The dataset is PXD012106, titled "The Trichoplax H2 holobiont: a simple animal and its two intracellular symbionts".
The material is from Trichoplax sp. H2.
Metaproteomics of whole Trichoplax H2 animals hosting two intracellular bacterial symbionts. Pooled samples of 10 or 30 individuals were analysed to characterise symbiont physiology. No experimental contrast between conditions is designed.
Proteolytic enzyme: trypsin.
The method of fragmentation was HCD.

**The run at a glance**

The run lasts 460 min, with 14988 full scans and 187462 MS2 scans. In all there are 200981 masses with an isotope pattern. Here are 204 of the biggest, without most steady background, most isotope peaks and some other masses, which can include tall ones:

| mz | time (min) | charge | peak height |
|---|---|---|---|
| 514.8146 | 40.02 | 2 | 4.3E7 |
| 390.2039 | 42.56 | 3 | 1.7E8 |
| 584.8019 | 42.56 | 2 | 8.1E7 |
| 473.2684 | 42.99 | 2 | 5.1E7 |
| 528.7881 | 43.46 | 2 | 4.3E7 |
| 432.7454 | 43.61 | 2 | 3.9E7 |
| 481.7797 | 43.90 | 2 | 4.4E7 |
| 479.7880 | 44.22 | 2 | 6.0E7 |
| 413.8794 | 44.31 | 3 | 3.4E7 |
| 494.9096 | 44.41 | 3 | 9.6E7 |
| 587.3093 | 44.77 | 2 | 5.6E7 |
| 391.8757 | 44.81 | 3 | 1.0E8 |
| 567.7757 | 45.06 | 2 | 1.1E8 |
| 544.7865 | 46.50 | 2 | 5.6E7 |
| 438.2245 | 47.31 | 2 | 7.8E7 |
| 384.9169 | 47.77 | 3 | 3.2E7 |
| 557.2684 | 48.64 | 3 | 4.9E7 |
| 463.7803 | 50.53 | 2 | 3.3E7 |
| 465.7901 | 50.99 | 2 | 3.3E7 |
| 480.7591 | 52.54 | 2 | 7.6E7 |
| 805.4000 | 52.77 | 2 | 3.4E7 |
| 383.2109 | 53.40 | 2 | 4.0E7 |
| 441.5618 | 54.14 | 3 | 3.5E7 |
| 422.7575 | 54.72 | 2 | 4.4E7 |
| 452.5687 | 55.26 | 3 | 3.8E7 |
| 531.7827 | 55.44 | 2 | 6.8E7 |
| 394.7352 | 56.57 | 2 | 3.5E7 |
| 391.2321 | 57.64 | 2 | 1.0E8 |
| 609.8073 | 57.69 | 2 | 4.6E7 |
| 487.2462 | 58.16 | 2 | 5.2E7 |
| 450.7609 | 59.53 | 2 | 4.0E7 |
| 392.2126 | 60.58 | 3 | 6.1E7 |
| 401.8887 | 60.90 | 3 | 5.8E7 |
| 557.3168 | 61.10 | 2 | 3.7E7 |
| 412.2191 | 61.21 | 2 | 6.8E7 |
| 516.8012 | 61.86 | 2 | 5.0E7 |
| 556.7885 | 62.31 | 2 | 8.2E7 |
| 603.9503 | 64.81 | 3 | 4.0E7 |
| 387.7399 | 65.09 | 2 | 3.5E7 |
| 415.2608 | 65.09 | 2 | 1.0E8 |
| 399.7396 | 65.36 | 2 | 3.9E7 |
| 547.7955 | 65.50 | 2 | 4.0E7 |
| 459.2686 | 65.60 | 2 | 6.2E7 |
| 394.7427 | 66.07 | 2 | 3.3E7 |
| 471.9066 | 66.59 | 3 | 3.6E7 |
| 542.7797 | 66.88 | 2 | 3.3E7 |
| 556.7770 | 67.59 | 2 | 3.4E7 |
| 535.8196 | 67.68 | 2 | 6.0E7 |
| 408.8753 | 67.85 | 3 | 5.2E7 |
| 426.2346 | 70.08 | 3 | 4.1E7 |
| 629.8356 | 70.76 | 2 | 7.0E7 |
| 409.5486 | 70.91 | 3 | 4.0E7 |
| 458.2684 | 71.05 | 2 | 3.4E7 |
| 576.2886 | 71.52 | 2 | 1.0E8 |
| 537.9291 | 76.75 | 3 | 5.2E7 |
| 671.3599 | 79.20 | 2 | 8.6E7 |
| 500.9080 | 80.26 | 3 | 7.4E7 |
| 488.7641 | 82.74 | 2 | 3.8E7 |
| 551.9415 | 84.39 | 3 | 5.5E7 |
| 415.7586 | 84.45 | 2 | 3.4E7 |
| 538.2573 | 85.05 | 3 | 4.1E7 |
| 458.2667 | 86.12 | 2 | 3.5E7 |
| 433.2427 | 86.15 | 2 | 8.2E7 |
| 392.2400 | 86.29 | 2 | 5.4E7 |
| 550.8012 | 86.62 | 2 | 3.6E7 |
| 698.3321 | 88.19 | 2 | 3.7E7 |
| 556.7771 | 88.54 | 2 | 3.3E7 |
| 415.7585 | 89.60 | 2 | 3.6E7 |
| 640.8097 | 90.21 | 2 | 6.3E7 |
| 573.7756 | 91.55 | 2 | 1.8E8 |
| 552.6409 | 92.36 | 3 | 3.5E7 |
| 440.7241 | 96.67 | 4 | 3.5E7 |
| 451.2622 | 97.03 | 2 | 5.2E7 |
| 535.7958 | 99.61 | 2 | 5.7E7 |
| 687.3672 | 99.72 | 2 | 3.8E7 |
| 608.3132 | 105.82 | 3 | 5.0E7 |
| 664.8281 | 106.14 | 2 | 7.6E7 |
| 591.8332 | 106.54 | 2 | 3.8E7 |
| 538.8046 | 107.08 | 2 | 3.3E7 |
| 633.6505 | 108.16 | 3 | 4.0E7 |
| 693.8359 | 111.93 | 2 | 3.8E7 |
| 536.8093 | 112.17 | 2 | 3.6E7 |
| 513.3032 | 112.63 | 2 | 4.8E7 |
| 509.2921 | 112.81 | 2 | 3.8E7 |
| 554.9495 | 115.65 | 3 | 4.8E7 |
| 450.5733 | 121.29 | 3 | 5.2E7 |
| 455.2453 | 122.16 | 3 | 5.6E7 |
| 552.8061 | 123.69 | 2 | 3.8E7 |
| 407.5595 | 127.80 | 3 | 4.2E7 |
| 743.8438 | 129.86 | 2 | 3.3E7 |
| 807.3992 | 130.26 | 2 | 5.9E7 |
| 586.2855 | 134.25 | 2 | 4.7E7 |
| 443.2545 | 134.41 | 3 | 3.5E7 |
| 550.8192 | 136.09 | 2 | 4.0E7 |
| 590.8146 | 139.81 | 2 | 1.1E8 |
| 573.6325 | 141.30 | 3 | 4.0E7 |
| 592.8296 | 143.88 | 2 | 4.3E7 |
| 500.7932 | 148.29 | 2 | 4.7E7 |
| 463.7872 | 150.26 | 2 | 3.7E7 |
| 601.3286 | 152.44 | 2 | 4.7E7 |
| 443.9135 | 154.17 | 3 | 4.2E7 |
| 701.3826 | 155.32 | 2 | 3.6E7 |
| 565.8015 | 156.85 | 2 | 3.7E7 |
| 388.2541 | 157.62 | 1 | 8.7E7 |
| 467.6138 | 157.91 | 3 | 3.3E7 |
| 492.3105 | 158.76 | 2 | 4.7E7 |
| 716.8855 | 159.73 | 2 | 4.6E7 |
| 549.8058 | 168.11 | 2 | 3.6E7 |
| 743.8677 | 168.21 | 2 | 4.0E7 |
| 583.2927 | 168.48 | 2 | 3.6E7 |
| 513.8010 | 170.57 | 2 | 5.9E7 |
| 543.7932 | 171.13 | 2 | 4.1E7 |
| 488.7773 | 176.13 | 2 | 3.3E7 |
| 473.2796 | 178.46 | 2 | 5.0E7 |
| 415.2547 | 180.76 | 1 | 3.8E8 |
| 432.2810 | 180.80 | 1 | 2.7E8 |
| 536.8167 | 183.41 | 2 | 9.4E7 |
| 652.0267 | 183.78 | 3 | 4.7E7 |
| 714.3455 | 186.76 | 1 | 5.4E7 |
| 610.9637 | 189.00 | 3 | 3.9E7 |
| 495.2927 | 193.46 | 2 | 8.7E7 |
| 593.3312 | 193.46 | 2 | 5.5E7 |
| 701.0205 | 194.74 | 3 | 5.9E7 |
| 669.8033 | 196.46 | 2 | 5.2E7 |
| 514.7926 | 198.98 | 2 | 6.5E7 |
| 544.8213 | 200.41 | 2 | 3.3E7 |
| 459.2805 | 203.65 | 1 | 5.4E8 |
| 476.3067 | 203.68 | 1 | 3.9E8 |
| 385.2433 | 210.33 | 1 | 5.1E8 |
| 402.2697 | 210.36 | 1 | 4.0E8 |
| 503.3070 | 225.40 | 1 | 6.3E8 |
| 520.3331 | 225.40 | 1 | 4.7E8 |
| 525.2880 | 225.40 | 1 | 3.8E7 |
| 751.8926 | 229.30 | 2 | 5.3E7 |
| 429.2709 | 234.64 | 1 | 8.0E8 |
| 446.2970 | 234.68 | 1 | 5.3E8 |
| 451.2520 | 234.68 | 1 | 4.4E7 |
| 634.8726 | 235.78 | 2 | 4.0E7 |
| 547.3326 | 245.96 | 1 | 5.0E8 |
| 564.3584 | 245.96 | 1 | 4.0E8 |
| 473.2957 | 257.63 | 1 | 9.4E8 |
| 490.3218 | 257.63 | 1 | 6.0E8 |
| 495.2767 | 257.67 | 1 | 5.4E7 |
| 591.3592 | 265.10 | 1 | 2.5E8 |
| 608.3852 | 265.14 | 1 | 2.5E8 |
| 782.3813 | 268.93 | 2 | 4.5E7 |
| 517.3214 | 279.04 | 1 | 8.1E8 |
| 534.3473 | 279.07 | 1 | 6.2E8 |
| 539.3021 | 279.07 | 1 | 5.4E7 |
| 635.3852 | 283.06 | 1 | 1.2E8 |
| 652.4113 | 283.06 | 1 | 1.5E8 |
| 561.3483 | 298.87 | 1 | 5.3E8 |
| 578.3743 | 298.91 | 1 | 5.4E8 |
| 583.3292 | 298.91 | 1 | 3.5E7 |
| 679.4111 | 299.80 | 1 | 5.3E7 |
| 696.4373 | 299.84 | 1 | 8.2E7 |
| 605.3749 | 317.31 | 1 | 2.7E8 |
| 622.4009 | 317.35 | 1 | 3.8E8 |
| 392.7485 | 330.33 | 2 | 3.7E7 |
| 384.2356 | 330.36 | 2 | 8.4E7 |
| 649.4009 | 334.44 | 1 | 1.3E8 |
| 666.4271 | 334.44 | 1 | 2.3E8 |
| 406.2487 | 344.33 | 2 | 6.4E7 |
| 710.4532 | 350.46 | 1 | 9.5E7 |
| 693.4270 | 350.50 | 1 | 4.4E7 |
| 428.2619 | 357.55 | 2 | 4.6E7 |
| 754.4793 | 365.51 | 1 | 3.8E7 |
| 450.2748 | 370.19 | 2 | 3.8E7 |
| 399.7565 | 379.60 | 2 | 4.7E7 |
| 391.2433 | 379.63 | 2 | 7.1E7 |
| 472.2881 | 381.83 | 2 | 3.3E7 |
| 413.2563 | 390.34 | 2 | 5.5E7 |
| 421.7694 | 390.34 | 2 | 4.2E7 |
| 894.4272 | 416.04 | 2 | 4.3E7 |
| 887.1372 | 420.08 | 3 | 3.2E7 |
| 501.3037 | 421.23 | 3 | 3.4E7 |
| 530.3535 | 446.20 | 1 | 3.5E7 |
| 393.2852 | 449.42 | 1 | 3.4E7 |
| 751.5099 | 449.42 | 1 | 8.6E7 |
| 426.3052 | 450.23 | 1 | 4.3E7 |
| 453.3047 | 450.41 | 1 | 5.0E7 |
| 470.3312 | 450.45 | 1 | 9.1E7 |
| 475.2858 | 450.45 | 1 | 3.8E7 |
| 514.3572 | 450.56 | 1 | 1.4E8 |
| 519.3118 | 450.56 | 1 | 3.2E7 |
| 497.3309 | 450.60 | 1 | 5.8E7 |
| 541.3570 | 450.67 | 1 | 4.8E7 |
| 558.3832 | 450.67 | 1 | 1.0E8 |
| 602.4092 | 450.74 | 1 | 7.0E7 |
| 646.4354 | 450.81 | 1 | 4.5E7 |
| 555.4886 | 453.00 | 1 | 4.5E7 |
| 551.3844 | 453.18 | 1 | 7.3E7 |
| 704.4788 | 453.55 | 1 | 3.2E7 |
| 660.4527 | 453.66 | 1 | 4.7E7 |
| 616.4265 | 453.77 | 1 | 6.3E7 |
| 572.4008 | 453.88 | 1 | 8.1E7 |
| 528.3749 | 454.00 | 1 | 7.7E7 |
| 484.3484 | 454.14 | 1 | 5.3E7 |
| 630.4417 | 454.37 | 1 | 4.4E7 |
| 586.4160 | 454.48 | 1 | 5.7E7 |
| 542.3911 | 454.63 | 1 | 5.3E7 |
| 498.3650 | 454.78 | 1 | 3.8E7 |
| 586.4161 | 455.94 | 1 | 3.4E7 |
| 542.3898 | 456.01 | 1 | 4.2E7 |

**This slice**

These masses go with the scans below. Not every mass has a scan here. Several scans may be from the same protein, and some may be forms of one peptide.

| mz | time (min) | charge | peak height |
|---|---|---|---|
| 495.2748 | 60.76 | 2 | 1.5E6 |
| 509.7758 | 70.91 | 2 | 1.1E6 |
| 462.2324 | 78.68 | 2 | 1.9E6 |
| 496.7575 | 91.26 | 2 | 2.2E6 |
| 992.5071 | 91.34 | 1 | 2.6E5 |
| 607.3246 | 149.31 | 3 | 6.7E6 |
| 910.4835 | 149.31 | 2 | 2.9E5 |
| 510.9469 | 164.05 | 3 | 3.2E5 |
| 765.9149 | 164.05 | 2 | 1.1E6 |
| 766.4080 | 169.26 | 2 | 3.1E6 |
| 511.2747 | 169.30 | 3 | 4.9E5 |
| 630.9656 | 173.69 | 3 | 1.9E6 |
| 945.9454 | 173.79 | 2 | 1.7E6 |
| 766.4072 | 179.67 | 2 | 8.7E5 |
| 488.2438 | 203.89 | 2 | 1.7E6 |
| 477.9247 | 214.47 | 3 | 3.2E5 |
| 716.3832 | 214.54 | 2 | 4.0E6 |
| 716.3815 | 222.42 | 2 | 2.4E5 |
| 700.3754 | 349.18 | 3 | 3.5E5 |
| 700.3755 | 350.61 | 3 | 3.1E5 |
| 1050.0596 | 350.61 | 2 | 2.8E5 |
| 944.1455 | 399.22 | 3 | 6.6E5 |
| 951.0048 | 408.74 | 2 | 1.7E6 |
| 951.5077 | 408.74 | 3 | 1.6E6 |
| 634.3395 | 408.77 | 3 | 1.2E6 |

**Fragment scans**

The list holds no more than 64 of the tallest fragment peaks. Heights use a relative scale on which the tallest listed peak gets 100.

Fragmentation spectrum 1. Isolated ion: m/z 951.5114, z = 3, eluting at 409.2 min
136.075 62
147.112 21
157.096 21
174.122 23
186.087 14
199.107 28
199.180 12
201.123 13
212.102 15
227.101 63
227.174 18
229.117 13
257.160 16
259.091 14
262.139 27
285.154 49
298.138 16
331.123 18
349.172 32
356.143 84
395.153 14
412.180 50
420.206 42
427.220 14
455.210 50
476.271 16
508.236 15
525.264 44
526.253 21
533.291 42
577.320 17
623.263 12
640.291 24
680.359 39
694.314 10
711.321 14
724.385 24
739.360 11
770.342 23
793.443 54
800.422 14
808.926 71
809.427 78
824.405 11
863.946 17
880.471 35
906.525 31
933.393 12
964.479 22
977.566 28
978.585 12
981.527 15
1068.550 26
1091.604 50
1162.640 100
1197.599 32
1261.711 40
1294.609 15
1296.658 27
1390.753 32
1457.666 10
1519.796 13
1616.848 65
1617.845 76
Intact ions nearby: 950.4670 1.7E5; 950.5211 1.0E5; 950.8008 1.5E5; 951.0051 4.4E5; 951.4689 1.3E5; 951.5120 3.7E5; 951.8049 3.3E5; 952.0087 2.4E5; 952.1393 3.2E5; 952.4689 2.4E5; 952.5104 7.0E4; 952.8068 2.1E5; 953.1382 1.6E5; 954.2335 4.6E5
Match: SKTTHALGRVGQPEEVANAILFLASDK
Certainty: firm, 99%
Matched peaks:
mz,ion
147.112,y1+ +K
262.139,y2+ +D
349.172,y3+ +S
420.206,y4+ +A
533.291,y5+ +L
680.359,y6+ +F
793.443,y7+ +L
906.525,y8+ +I
977.566,y9+ +A
1091.604,y10+ +N
1162.640,y11+ +A
1261.711,y12+ +V
1390.753,y13+ +E
1519.796,y14+ +E
1616.848,y15+ +P
808.926,y15++
863.946,y16-H2O++
199.107,b2-NH3+
285.154,VGQ internal
356.143,PEE internal
412.180,GQPE internal
455.210,PEEV internal
526.253,PEEVA internal
640.291,PEEVAN internal
809.427,y15++ isotope
1617.845,y15+ isotope

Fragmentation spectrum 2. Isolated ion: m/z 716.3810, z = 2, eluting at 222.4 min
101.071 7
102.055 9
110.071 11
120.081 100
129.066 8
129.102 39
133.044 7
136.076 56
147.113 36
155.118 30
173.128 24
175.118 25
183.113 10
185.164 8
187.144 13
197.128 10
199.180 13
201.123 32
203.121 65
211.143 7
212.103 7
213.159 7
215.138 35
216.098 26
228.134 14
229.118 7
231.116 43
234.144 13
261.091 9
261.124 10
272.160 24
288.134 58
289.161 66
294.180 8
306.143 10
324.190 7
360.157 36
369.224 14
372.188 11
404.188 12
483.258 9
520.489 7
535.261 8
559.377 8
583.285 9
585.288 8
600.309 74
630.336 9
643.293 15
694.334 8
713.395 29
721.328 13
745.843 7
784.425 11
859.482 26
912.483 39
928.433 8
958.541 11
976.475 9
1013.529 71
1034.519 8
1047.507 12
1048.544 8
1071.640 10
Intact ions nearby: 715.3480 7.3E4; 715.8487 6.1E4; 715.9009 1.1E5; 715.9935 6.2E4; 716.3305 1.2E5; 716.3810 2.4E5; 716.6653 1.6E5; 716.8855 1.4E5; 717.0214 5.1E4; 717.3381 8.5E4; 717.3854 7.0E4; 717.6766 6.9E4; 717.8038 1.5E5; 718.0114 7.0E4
Match: ASFITGAALPVDGGR
Certainty: firm, 99%
Matched peaks:
mz,ion
175.118,y1+ +R
289.161,y3+ +GG
404.188,y4+ +D
600.309,y6+ +PV
713.395,y7+ +L
784.425,y8+ +A
912.483,y10+ +GA
1013.529,y11+ +T
306.143,b3+ +ASF
583.285,y6-NH3+
288.134,b3-H2O+
272.160,ITG internal
120.081,imm F

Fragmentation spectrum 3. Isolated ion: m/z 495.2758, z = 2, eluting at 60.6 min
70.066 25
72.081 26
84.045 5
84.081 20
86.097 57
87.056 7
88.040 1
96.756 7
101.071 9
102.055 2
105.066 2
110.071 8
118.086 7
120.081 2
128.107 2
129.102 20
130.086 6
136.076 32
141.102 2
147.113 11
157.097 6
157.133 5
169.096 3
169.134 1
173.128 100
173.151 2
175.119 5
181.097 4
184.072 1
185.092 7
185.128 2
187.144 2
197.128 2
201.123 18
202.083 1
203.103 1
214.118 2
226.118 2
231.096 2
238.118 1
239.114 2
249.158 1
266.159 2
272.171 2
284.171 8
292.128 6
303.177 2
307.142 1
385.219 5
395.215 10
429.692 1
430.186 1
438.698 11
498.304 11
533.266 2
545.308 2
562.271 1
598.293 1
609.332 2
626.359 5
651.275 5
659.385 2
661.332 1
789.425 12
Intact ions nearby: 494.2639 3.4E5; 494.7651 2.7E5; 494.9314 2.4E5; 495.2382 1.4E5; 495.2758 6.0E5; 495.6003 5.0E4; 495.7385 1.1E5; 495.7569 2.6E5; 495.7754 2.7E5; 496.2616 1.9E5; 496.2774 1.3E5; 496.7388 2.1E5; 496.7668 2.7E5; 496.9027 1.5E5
Match: SIYQLTHK
Certainty: firm, 99%
Matched peaks:
mz,ion
147.113,y1+ +K
284.171,y2+ +H
385.219,y3+ +T
498.304,y4+ +L
626.359,y5+ +Q
789.425,y6+ +Y
395.215,y6++
201.123,b2+ +SI
129.102,y1-H2O+
130.086,y1-NH3+
266.159,y2-H2O+
609.332,y5-NH3+
173.128,a2+
239.114,TH internal
292.128,YQ internal
84.045,imm Q-NH3
84.081,imm K-NH3
86.097,imm L/I
101.071,imm Q
110.071,imm H
136.076,imm Y

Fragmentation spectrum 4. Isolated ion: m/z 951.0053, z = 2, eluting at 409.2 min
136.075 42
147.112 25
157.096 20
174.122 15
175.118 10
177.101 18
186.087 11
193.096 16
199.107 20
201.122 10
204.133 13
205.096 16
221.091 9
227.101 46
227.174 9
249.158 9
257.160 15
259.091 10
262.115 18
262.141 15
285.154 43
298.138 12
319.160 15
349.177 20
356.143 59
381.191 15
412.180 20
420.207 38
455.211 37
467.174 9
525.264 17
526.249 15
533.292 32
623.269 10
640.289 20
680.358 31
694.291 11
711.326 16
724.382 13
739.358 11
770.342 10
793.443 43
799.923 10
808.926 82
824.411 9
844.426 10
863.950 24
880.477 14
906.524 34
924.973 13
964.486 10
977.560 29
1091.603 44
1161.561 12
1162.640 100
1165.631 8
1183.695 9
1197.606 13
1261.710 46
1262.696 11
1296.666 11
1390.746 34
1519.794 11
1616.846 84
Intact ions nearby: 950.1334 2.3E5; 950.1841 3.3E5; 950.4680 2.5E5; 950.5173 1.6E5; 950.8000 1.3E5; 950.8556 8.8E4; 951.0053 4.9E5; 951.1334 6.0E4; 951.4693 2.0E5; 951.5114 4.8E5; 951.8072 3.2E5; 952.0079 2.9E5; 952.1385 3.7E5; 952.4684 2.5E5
Compared with scan 1, the neutral mass is about 951.52 Da lighter. Recurring here: scan 1's y9+, y10+, y11+, y12+, y13+, y14+, y15+ and y15++.
Match: VGQPEEVANAILFLASDK
Certainty: firm, 99%
Matched peaks:
mz,ion
147.112,y1+ +K
262.141,y2+ +D
420.207,y4+ +AS
533.292,y5+ +L
680.358,y6+ +F
793.443,y7+ +L
906.524,y8+ +I
977.560,y9+ +A
1091.603,y10+ +N
1162.640,y11+ +A
1261.710,y12+ +V
1390.746,y13+ +E
1519.794,y14+ +E
1616.846,y15+ +P
808.926,y15++
157.096,b2+ +VG
285.154,b3+ +Q
640.289,b6+ +PEE
739.358,b7+ +V
799.923,y15-H2O++
863.950,y16-H2O++
623.269,b6-NH3+
257.160,a3+
186.087,GQ internal
199.107,PE-CO internal
227.101,PE internal
227.174,IL internal
259.091,EE internal
356.143,PEE internal
412.180,GQPE internal
455.211,PEEV internal
526.249,PEEVA internal

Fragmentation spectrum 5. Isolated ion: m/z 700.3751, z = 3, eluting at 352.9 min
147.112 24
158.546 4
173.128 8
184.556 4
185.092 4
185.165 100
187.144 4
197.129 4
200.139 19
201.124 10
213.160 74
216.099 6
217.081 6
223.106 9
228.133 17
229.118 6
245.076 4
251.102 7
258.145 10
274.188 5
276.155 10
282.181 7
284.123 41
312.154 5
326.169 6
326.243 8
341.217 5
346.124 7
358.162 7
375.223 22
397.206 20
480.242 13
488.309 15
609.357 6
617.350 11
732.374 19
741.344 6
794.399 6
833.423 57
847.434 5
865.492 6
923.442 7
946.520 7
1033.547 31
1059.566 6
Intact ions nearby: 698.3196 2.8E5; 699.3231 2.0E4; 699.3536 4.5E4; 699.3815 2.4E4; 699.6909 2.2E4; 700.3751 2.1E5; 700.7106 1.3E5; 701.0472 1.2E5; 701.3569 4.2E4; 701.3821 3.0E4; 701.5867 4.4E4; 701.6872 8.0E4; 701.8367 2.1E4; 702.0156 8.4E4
Match: LVLPADLTNESLTDEIVEK
Certainty: firm, 99%
Matched peaks:
mz,ion
147.112,y1+ +K
276.155,y2+ +E
375.223,y3+ +V
488.309,y4+ +I
617.350,y5+ +E
732.374,y6+ +D
833.423,y7+ +T
1033.547,y9+ +SL
213.160,b2+ +LV
326.243,b3+ +L
609.357,b6+ +PAD
258.145,y2-H2O+
185.165,a2+
173.128,SL-CO internal
201.124,SL internal
216.099,TN internal
217.081,ES internal
229.118,DL internal
245.076,DE internal
282.181,LPA internal
284.123,PAD internal
346.124,TDE internal
358.162,DEI internal
397.206,LPAD internal

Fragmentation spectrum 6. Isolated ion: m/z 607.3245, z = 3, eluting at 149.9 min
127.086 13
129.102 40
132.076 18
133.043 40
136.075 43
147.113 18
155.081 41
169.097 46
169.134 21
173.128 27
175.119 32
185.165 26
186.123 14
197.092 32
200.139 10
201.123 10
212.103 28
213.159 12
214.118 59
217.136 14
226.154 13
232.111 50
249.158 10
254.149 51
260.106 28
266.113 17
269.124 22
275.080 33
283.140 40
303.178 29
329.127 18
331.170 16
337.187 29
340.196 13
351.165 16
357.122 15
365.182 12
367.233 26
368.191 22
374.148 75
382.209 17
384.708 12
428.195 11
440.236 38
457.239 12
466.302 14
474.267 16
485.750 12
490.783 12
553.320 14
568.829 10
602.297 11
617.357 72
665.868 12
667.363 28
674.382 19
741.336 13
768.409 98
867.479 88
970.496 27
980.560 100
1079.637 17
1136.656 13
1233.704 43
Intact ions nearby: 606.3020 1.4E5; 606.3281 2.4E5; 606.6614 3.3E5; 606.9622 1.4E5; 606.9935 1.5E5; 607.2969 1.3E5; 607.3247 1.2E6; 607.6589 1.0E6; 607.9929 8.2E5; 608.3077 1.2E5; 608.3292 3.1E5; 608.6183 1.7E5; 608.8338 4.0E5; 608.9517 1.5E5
Match: VNC(+57.02)VNPGVIVTNIHQR
Certainty: firm, 99%
Matched peaks:
mz,ion
175.119,y1+ +R
303.178,y2+ +Q
440.236,y3+ +H
553.320,y4+ +I
667.363,y5+ +N
768.409,y6+ +T
384.708,y6++
867.479,y7+ +V
980.560,y8+ +I
490.783,y8++
1079.637,y9+ +V
1136.656,y10+ +G
568.829,y10++
1233.704,y11+ +P
617.357,y11++
674.382,y12++ +N
214.118,b2+ +VN
374.148,b3+ +C(+57.02)
741.336,b7+
665.868,y12-NH3++
197.092,b2-NH3+
357.122,b3-NH3+
186.123,a2+
127.086,PG-CO internal
155.081,PG internal
173.128,VT-CO internal
185.165,VI-CO internal
201.123,VT internal
212.103,NP internal
213.159,VI internal
232.111,C(+57.02)V-CO internal
254.149,PGV internal
260.106,C(+57.02)V internal
269.124,NPG internal
275.080,NC(+57.02) internal
367.233,PGVI internal
368.191,VNPG internal
466.302,PGVIV internal
133.043,imm C(cam)

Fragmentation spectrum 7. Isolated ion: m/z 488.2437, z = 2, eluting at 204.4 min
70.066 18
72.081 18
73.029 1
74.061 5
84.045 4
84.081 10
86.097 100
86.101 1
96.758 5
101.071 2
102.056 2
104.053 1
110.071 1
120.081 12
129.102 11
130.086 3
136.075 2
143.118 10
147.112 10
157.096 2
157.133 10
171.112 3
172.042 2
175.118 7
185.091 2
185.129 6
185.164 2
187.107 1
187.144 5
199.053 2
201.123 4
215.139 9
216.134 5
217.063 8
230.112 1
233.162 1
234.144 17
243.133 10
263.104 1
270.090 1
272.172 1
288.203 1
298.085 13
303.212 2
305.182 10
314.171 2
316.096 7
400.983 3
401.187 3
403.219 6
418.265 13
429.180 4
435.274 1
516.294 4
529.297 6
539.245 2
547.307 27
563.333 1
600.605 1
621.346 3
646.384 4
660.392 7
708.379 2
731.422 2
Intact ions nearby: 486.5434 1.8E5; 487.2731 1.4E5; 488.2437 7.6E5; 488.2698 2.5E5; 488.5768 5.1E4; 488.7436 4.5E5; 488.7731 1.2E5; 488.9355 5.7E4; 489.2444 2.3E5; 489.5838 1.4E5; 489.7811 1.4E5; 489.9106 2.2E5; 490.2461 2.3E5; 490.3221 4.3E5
Match: C(+39.99)TALELASK
Certainty: fair, 75%
Matched peaks:
mz,ion
147.112,y1+ +K
234.144,y2+ +S
305.182,y3+ +A
418.265,y4+ +L
547.307,y5+ +E
660.392,y6+ +L
731.422,y7+ +A
316.096,b3+ +C(+39.99)TA
429.180,b4+ +L
129.102,y1-H2O+
130.086,y1-NH3+
216.134,y2-H2O+
201.123,y4-NH3++
529.297,y5-H2O+
298.085,b3-H2O+
217.063,a2+
401.187,a4+
157.133,AL-CO internal
185.129,AL internal
215.139,LE-CO internal
243.133,LE internal
314.171,ALE internal
74.061,imm T
84.045,imm E-H2O
84.081,imm K-NH3
86.097,imm L/I
102.056,imm E

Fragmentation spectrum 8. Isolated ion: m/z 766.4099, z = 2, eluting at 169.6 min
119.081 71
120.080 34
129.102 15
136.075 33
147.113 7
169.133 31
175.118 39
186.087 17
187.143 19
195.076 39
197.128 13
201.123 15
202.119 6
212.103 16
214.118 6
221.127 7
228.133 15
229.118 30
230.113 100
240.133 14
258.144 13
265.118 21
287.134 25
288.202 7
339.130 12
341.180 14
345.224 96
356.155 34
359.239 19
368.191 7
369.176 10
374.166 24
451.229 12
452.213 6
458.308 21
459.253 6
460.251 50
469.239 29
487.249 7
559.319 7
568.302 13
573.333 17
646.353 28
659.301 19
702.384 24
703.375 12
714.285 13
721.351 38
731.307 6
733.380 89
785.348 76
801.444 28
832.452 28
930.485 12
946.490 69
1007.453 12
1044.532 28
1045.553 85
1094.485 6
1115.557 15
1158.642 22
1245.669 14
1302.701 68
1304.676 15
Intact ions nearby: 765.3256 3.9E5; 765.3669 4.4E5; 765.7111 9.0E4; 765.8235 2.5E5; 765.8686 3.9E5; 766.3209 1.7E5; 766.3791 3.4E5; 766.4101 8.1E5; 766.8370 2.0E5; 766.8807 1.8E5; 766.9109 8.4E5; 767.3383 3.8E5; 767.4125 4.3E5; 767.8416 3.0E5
Match: TQGSIVNVSSVN(+0.98)GLR
Certainty: firm, 99%
Matched peaks:
mz,ion
175.118,y1+ +R
288.202,y2+ +L
345.224,y3+ +G
460.251,y4+ +N(+0.98)
559.319,y5+ +V
646.353,y6+ +S
733.380,y7+ +S
832.452,y8+ +V
946.490,y9+ +N
1045.553,y10+ +V
1158.642,y11+ +I
1245.669,y12+ +S
1302.701,y13+ +G
230.113,b2+ +TQ
287.134,b3+ +G
374.166,b4+ +S
487.249,b5+ +I
212.103,b2-H2O+
356.155,b4-H2O+
469.239,b5-H2O+
568.302,b6-H2O+
202.119,a2+
459.253,a5+
186.087,QG internal
201.123,SI internal
214.118,VN internal
240.133,GSI-H2O internal
258.144,GSI internal

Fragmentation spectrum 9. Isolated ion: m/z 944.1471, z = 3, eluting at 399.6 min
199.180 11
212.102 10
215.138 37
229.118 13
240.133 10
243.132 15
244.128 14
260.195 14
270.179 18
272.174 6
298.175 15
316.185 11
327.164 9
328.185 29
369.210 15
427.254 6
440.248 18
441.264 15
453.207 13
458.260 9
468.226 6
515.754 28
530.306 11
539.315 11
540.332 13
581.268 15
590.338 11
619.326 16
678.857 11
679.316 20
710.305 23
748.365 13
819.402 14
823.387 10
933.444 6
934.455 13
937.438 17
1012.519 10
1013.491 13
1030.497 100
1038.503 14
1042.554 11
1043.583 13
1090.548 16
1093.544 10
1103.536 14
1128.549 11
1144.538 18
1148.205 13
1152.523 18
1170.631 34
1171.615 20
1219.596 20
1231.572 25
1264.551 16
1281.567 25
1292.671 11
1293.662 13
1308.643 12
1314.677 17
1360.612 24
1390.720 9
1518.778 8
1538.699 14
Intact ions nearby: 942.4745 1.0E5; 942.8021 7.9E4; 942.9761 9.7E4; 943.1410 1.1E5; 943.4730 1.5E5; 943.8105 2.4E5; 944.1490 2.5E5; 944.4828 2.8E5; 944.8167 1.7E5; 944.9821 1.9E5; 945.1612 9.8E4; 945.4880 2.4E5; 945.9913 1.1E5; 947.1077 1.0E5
Match: LDVLVNNAGIVALGSIENTNLEQYDR
Certainty: good, 90%
Matched peaks:
mz,ion
453.207,y3+ +YDR
581.268,y4+ +Q
710.305,y5+ +E
823.387,y6+ +L
937.438,y7+ +N
1038.503,y8+ +T
1152.523,y9+ +N
1281.567,y10+ +E
1538.699,y13+ +GSI
229.118,b2+ +LD
328.185,b3+ +V
441.264,b4+ +L
540.332,b5+ +V
1264.551,y10-NH3+
1292.671,y24-H2O++
270.179,GIV internal
427.254,DVLV internal

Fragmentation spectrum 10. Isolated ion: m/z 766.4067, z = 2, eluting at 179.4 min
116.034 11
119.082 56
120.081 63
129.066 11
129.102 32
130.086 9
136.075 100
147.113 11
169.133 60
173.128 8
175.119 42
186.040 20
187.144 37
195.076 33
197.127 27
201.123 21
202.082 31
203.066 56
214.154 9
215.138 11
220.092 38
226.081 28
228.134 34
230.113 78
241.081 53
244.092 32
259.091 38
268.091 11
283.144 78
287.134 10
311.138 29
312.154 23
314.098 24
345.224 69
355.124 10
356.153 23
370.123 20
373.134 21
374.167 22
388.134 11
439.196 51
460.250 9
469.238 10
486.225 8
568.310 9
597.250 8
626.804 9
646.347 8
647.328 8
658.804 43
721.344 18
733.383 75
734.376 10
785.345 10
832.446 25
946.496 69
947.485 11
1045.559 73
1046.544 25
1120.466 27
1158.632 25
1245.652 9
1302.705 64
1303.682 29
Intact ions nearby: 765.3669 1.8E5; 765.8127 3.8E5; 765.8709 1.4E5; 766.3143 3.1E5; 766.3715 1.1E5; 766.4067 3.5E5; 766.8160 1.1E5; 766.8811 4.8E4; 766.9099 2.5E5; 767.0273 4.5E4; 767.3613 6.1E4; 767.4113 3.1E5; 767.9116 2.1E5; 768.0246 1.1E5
Same precursor as scan 8, but 10 min later. The peaks in common include scan 8's y4+, y6+, y7+, y8+, y9+, y10+, y11+ and y13+.
Match: TQGSIVNVSSVN(+0.98)GLR
Certainty: firm, 99%
Matched peaks:
mz,ion
175.119,y1+ +R
345.224,y3+ +GL
460.250,y4+ +N(+0.98)
646.347,y6+ +SV
733.383,y7+ +S
832.446,y8+ +V
946.496,y9+ +N
1045.559,y10+ +V
1158.632,y11+ +I
1302.705,y13+ +GS
230.113,b2+ +TQ
287.134,b3+ +G
374.167,b4+ +S
356.153,b4-H2O+
469.238,b5-H2O+
568.310,b6-H2O+

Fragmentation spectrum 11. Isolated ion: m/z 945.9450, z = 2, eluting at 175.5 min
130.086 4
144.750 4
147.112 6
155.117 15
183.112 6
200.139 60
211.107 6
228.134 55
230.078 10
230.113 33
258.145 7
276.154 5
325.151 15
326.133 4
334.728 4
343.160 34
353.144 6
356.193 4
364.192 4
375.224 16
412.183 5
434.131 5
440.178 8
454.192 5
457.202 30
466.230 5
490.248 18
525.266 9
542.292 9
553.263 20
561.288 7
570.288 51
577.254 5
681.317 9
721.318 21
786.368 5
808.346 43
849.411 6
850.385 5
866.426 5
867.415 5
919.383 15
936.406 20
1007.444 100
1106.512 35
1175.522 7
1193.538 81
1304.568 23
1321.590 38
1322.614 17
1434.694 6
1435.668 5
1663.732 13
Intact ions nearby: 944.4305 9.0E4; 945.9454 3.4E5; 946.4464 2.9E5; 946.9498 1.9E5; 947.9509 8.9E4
Match: NLDNLQSVAQSC(+57.02)ADVEK
Certainty: firm, 99%
Matched peaks:
mz,ion
147.112,y1+ +K
276.154,y2+ +E
375.224,y3+ +V
490.248,y4+ +D
561.288,y5+ +A
721.318,y6+ +C(+57.02)
808.346,y7+ +S
936.406,y8+ +Q
1007.444,y9+ +A
1106.512,y10+ +V
1193.538,y11+ +S
1321.590,y12+ +Q
1434.694,y13+ +L
228.134,b2+ +NL
343.160,b3+ +D
457.202,b4+ +N
570.288,b5+ +L
130.086,y1-NH3+
258.145,y2-H2O+
919.383,y8-NH3+
1175.522,y11-H2O+
1304.568,y12-NH3+
211.107,b2-NH3+
325.151,b3-H2O+
326.133,b3-NH3+
440.178,b4-NH3+
553.263,b5-NH3+
681.317,b6-NH3+
866.426,b8-H2O+
867.415,b8-NH3+
200.139,a2+
542.292,a5+
230.078,DN internal
356.193,NLQ internal
434.131,SC(+57.02)AD internal

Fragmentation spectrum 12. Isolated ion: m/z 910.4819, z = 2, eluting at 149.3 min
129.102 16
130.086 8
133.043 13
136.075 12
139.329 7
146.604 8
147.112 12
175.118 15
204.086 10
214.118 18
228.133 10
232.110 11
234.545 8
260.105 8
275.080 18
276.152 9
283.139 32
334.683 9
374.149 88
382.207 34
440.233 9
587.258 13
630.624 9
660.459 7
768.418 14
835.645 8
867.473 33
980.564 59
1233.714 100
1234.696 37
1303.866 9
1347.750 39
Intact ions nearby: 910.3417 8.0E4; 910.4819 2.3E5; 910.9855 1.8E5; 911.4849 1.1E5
The same neutral mass as scan 6, in a different charge state. Shared peaks include scan 6's b2+, b3+, y1+, y3+, y6+, y7+, y8+ and y11+.
Match: VNC(+57.02)VNPGVIVTNIHQR
Certainty: firm, 99%
Matched peaks:
mz,ion
175.118,y1+ +R
440.233,y3+ +HQ
768.418,y6+ +TNI
867.473,y7+ +V
980.564,y8+ +I
1233.714,y11+ +PGV
1347.750,y12+ +N
214.118,b2+ +VN
374.149,b3+ +C(+57.02)
587.258,b5+ +VN
228.133,NI internal
232.110,C(+57.02)V-CO internal
260.105,C(+57.02)V internal
275.080,NC(+57.02) internal
133.043,imm C(cam)

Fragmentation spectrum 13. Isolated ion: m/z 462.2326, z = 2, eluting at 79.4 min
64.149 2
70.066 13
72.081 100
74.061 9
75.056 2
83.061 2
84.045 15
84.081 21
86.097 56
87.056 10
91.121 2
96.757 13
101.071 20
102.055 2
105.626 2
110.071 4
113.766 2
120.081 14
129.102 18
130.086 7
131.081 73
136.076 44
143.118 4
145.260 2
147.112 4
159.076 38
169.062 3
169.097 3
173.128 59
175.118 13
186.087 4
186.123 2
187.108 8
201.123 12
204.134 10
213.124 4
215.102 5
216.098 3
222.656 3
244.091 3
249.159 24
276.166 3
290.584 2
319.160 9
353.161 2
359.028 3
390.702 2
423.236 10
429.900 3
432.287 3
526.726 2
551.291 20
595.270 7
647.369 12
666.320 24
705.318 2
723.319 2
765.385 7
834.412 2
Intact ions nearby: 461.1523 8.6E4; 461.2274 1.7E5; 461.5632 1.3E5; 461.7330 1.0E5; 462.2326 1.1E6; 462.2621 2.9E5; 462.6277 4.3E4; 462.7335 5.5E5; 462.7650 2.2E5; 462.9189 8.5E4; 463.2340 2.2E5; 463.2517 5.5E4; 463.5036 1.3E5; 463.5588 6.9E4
Match: SAVDQFTR
Certainty: firm, 99%
Matched peaks:
mz,ion
175.118,y1+ +R
276.166,y2+ +T
423.236,y3+ +F
551.291,y4+ +Q
666.320,y5+ +D
765.385,y6+ +V
159.076,b2+ +SA
131.081,a2+
187.108,VD-CO internal
215.102,VD internal
216.098,DQ-CO internal
244.091,DQ internal
72.081,imm V
74.061,imm T
84.045,imm Q-NH3
101.071,imm Q
120.081,imm F

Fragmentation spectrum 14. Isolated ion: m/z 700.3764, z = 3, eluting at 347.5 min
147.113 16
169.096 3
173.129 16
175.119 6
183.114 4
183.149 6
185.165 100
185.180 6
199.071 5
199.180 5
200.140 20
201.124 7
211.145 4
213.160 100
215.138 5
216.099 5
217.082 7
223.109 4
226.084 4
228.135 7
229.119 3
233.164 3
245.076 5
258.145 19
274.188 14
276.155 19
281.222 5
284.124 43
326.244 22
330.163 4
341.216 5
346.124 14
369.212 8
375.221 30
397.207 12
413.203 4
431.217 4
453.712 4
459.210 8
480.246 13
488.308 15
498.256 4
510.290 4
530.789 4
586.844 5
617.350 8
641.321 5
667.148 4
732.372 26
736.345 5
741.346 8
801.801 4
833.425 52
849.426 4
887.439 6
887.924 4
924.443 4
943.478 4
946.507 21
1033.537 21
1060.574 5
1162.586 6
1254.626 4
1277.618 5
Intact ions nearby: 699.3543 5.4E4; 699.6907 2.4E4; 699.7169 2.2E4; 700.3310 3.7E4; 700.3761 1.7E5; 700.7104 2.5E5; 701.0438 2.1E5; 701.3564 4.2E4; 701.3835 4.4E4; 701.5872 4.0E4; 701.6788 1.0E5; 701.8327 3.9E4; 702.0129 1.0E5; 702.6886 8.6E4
Same precursor as scan 5, but 5 min earlier. Recurring here: that scan's y1+, y2+, y3+, y4+, y5+, y6+, y7+ and y9+.
Match: LVLPADLTNESLTDEIVEK
Certainty: firm, 99%
Matched peaks:
mz,ion
147.113,y1+ +K
276.155,y2+ +E
375.221,y3+ +V
488.308,y4+ +I
617.350,y5+ +E
732.372,y6+ +D
833.425,y7+ +T
946.507,y8+ +L
1033.537,y9+ +S
1162.586,y10+ +E
887.439,y16++
213.160,b2+ +LV
326.244,b3+ +L
258.145,y2-H2O+
185.165,a2+
169.096,PA internal
173.129,SL-CO internal
183.114,SL-H2O internal
183.149,LP-CO internal
199.071,ES-H2O internal
201.124,SL internal
211.145,LP internal
215.138,LT internal
216.099,TN internal
217.082,ES internal
229.119,DL internal
245.076,DE internal
284.124,PAD internal
330.163,DLT internal
346.124,TDE internal
397.207,LPAD internal
431.217,ESLT internal
459.210,LTDE internal
498.256,PADLT internal

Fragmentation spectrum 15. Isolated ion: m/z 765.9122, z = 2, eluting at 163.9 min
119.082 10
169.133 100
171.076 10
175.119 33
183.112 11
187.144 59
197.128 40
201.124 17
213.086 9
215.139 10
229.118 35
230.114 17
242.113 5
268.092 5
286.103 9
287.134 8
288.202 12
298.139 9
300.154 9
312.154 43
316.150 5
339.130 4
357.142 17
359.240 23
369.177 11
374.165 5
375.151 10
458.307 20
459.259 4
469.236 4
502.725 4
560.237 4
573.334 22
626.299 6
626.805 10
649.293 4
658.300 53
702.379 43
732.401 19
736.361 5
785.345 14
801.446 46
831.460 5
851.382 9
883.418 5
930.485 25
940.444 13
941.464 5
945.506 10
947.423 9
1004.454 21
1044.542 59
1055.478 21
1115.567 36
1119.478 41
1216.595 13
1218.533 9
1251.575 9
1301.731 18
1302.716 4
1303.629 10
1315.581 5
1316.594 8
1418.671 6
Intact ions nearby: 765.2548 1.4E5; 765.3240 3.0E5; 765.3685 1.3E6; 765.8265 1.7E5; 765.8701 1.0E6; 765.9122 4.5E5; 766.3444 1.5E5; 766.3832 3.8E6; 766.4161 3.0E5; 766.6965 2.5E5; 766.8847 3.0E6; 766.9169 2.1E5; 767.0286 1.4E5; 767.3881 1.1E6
Against scan 10, this peptide measures about 0.99 Da lighter. Shared peaks include that scan's b2+, b3+, b4+ and y1+. Moved by the same mass: that scan's y4+ to 459.259, y7+ to 732.401, y8+ to 831.460, y9+ to 945.506, y13+ to 1301.731.
Match: TQGSIVNVSSVNGLR
Certainty: good, 90%
Matched peaks:
mz,ion
175.119,y1+ +R
288.202,y2+ +L
459.259,y4+ +NG
732.401,y7+ +SSV
831.460,y8+ +V
945.506,y9+ +N
1301.731,y13+
230.114,b2+ +TQ
287.134,b3+ +G
374.165,b4+ +S
213.086,b2-NH3+
357.142,b4-NH3+
469.236,b5-H2O+
Probably co-isolated: IDSTANEVEDVAIR (2+, m/z 766.38): b2+ 229.118, b3+ 316.150, y3+ 359.240, y4+ 458.307, y5+ 573.334, y6+ 702.379, y7+ 801.446, y8+ 930.485, y10+ 1115.567, y13+ 1418.671

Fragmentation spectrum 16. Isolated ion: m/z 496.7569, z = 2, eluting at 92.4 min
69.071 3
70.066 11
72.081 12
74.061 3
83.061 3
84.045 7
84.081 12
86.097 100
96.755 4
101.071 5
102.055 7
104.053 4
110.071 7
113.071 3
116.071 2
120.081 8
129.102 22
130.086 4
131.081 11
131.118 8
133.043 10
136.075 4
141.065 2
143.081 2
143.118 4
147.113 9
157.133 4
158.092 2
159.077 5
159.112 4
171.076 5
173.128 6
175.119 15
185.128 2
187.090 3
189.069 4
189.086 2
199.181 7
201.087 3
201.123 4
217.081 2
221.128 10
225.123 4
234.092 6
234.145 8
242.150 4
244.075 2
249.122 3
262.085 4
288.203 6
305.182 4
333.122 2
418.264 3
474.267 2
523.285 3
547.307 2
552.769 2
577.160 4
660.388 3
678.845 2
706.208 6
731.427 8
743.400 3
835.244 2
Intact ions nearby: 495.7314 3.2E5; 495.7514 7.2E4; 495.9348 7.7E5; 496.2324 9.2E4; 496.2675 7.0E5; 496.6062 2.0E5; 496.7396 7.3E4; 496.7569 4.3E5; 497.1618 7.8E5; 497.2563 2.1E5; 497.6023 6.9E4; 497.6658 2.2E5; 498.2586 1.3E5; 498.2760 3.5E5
Match: C(+57.02)TALELASK
Certainty: firm, 99%
Matched peaks:
mz,ion
147.113,y1+ +K
234.145,y2+ +S
305.182,y3+ +A
418.264,y4+ +L
547.307,y5+ +E
660.388,y6+ +L
731.427,y7+ +A
262.085,b2+ +C(+57.02)T
333.122,b3+ +A
129.102,y1-H2O+
130.086,y1-NH3+
201.123,y4-NH3++
244.075,b2-H2O+
133.043,a1+
234.092,a2+
74.061,imm T
84.045,imm E-H2O
84.081,imm K-NH3
86.097,imm L/I
102.055,imm E

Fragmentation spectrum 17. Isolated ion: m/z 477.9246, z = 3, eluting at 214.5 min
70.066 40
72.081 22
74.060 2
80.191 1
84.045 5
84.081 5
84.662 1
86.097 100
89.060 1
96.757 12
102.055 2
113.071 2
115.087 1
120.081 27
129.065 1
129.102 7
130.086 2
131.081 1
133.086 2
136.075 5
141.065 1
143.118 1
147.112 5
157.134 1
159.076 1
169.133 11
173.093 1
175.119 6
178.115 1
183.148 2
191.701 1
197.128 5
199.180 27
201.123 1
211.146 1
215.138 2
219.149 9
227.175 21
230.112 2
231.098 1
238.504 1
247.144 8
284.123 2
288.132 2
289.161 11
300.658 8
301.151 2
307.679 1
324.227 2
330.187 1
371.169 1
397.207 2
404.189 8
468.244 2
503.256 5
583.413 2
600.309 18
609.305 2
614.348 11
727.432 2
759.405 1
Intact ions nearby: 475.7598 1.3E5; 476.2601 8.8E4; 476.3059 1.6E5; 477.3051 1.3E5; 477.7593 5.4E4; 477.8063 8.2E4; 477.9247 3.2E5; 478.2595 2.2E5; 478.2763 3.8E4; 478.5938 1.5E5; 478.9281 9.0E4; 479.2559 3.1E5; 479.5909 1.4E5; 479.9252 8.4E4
Same neutral mass as scan 2, at another charge, but 8 min earlier. Shared peaks include that scan's y1+, y3+, y4+ and y6+.
Match: ASFITGAALPVDGGR
Certainty: good, 90%
Matched peaks:
mz,ion
175.119,y1+ +R
289.161,y3+ +GG
404.189,y4+ +D
503.256,y5+ +V
600.309,y6+ +P
300.658,y6++
159.076,b2+ +AS
141.065,b2-H2O+
288.132,b3-H2O+
131.081,a2+
129.065,GA internal
169.133,PV-CO internal
197.128,PV internal
215.138,IT internal
230.112,TGA internal
301.151,TGAA internal
70.066,imm P
72.081,imm V
74.060,imm T
86.097,imm L/I
120.081,imm F

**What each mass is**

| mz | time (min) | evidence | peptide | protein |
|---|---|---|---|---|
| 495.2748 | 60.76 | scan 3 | SIYQLTHK | Uncharacterized protein (B3RXK7) |
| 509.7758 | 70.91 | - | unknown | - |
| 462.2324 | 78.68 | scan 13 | SAVDQFTR | Uncharacterized protein (B3RXK7) |
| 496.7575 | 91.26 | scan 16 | C(+57.02)TALELASK | Uncharacterized protein (B3RXK7) |
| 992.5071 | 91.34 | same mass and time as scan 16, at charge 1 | C(+57.02)TALELASK | Uncharacterized protein (B3RXK7) |
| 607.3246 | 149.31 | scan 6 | VNC(+57.02)VNPGVIVTNIHQR | Uncharacterized protein (B3RXK7) |
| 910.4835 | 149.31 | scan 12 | VNC(+57.02)VNPGVIVTNIHQR | Uncharacterized protein (B3RXK7) |
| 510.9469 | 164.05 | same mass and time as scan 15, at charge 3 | TQGSIVNVSSVNGLR | Uncharacterized protein (B3RXK7) |
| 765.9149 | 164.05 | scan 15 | TQGSIVNVSSVNGLR | Uncharacterized protein (B3RXK7) |
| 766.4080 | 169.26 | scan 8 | TQGSIVNVSSVN(+0.98)GLR | Uncharacterized protein (B3RXK7) |
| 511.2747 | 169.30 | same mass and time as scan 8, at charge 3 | TQGSIVNVSSVN(+0.98)GLR | Uncharacterized protein (B3RXK7) |
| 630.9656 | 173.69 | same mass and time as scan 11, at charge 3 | NLDNLQSVAQSC(+57.02)ADVEK | Uncharacterized protein (B3RXK7) |
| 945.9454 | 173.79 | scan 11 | NLDNLQSVAQSC(+57.02)ADVEK | Uncharacterized protein (B3RXK7) |
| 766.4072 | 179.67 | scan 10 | TQGSIVNVSSVN(+0.98)GLR | Uncharacterized protein (B3RXK7) |
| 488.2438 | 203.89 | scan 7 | C(+39.99)TALELASK (uncertain) | Uncharacterized protein (B3RXK7), if the peptide is right |
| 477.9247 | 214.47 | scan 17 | ASFITGAALPVDGGR | Uncharacterized protein (B3RXK7) |
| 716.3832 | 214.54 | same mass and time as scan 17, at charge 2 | ASFITGAALPVDGGR | Uncharacterized protein (B3RXK7) |
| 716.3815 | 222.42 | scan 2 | ASFITGAALPVDGGR | Uncharacterized protein (B3RXK7) |
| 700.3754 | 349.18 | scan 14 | LVLPADLTNESLTDEIVEK | Uncharacterized protein (B3RXK7) |
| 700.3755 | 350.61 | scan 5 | LVLPADLTNESLTDEIVEK | Uncharacterized protein (B3RXK7) |
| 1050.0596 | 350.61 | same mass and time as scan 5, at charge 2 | LVLPADLTNESLTDEIVEK | Uncharacterized protein (B3RXK7) |
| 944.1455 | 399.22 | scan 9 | LDVLVNNAGIVALGSIENTNLEQYDR | Uncharacterized protein (B3RXK7) |
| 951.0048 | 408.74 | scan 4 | VGQPEEVANAILFLASDK | Uncharacterized protein (B3RXK7) |
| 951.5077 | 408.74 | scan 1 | SKTTHALGRVGQPEEVANAILFLASDK | Uncharacterized protein (B3RXK7) |
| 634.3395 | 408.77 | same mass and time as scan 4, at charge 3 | VGQPEEVANAILFLASDK | Uncharacterized protein (B3RXK7) |

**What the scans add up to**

- Scans 1, 2, 3, 4, 5, 6, 8, 9, 10, 11, 12, 13, 14, 15, 16 and 17: 11 peptides of Uncharacterized protein (TRIADDRAFT_63298, B3RXK7, Trichoplax adhaerens). These scans cover residues 33-68, 76-101, 109-116, 124-138, 151-167, 171-186 and 201-242 of its 248 residues. Scan 7 may belong here too.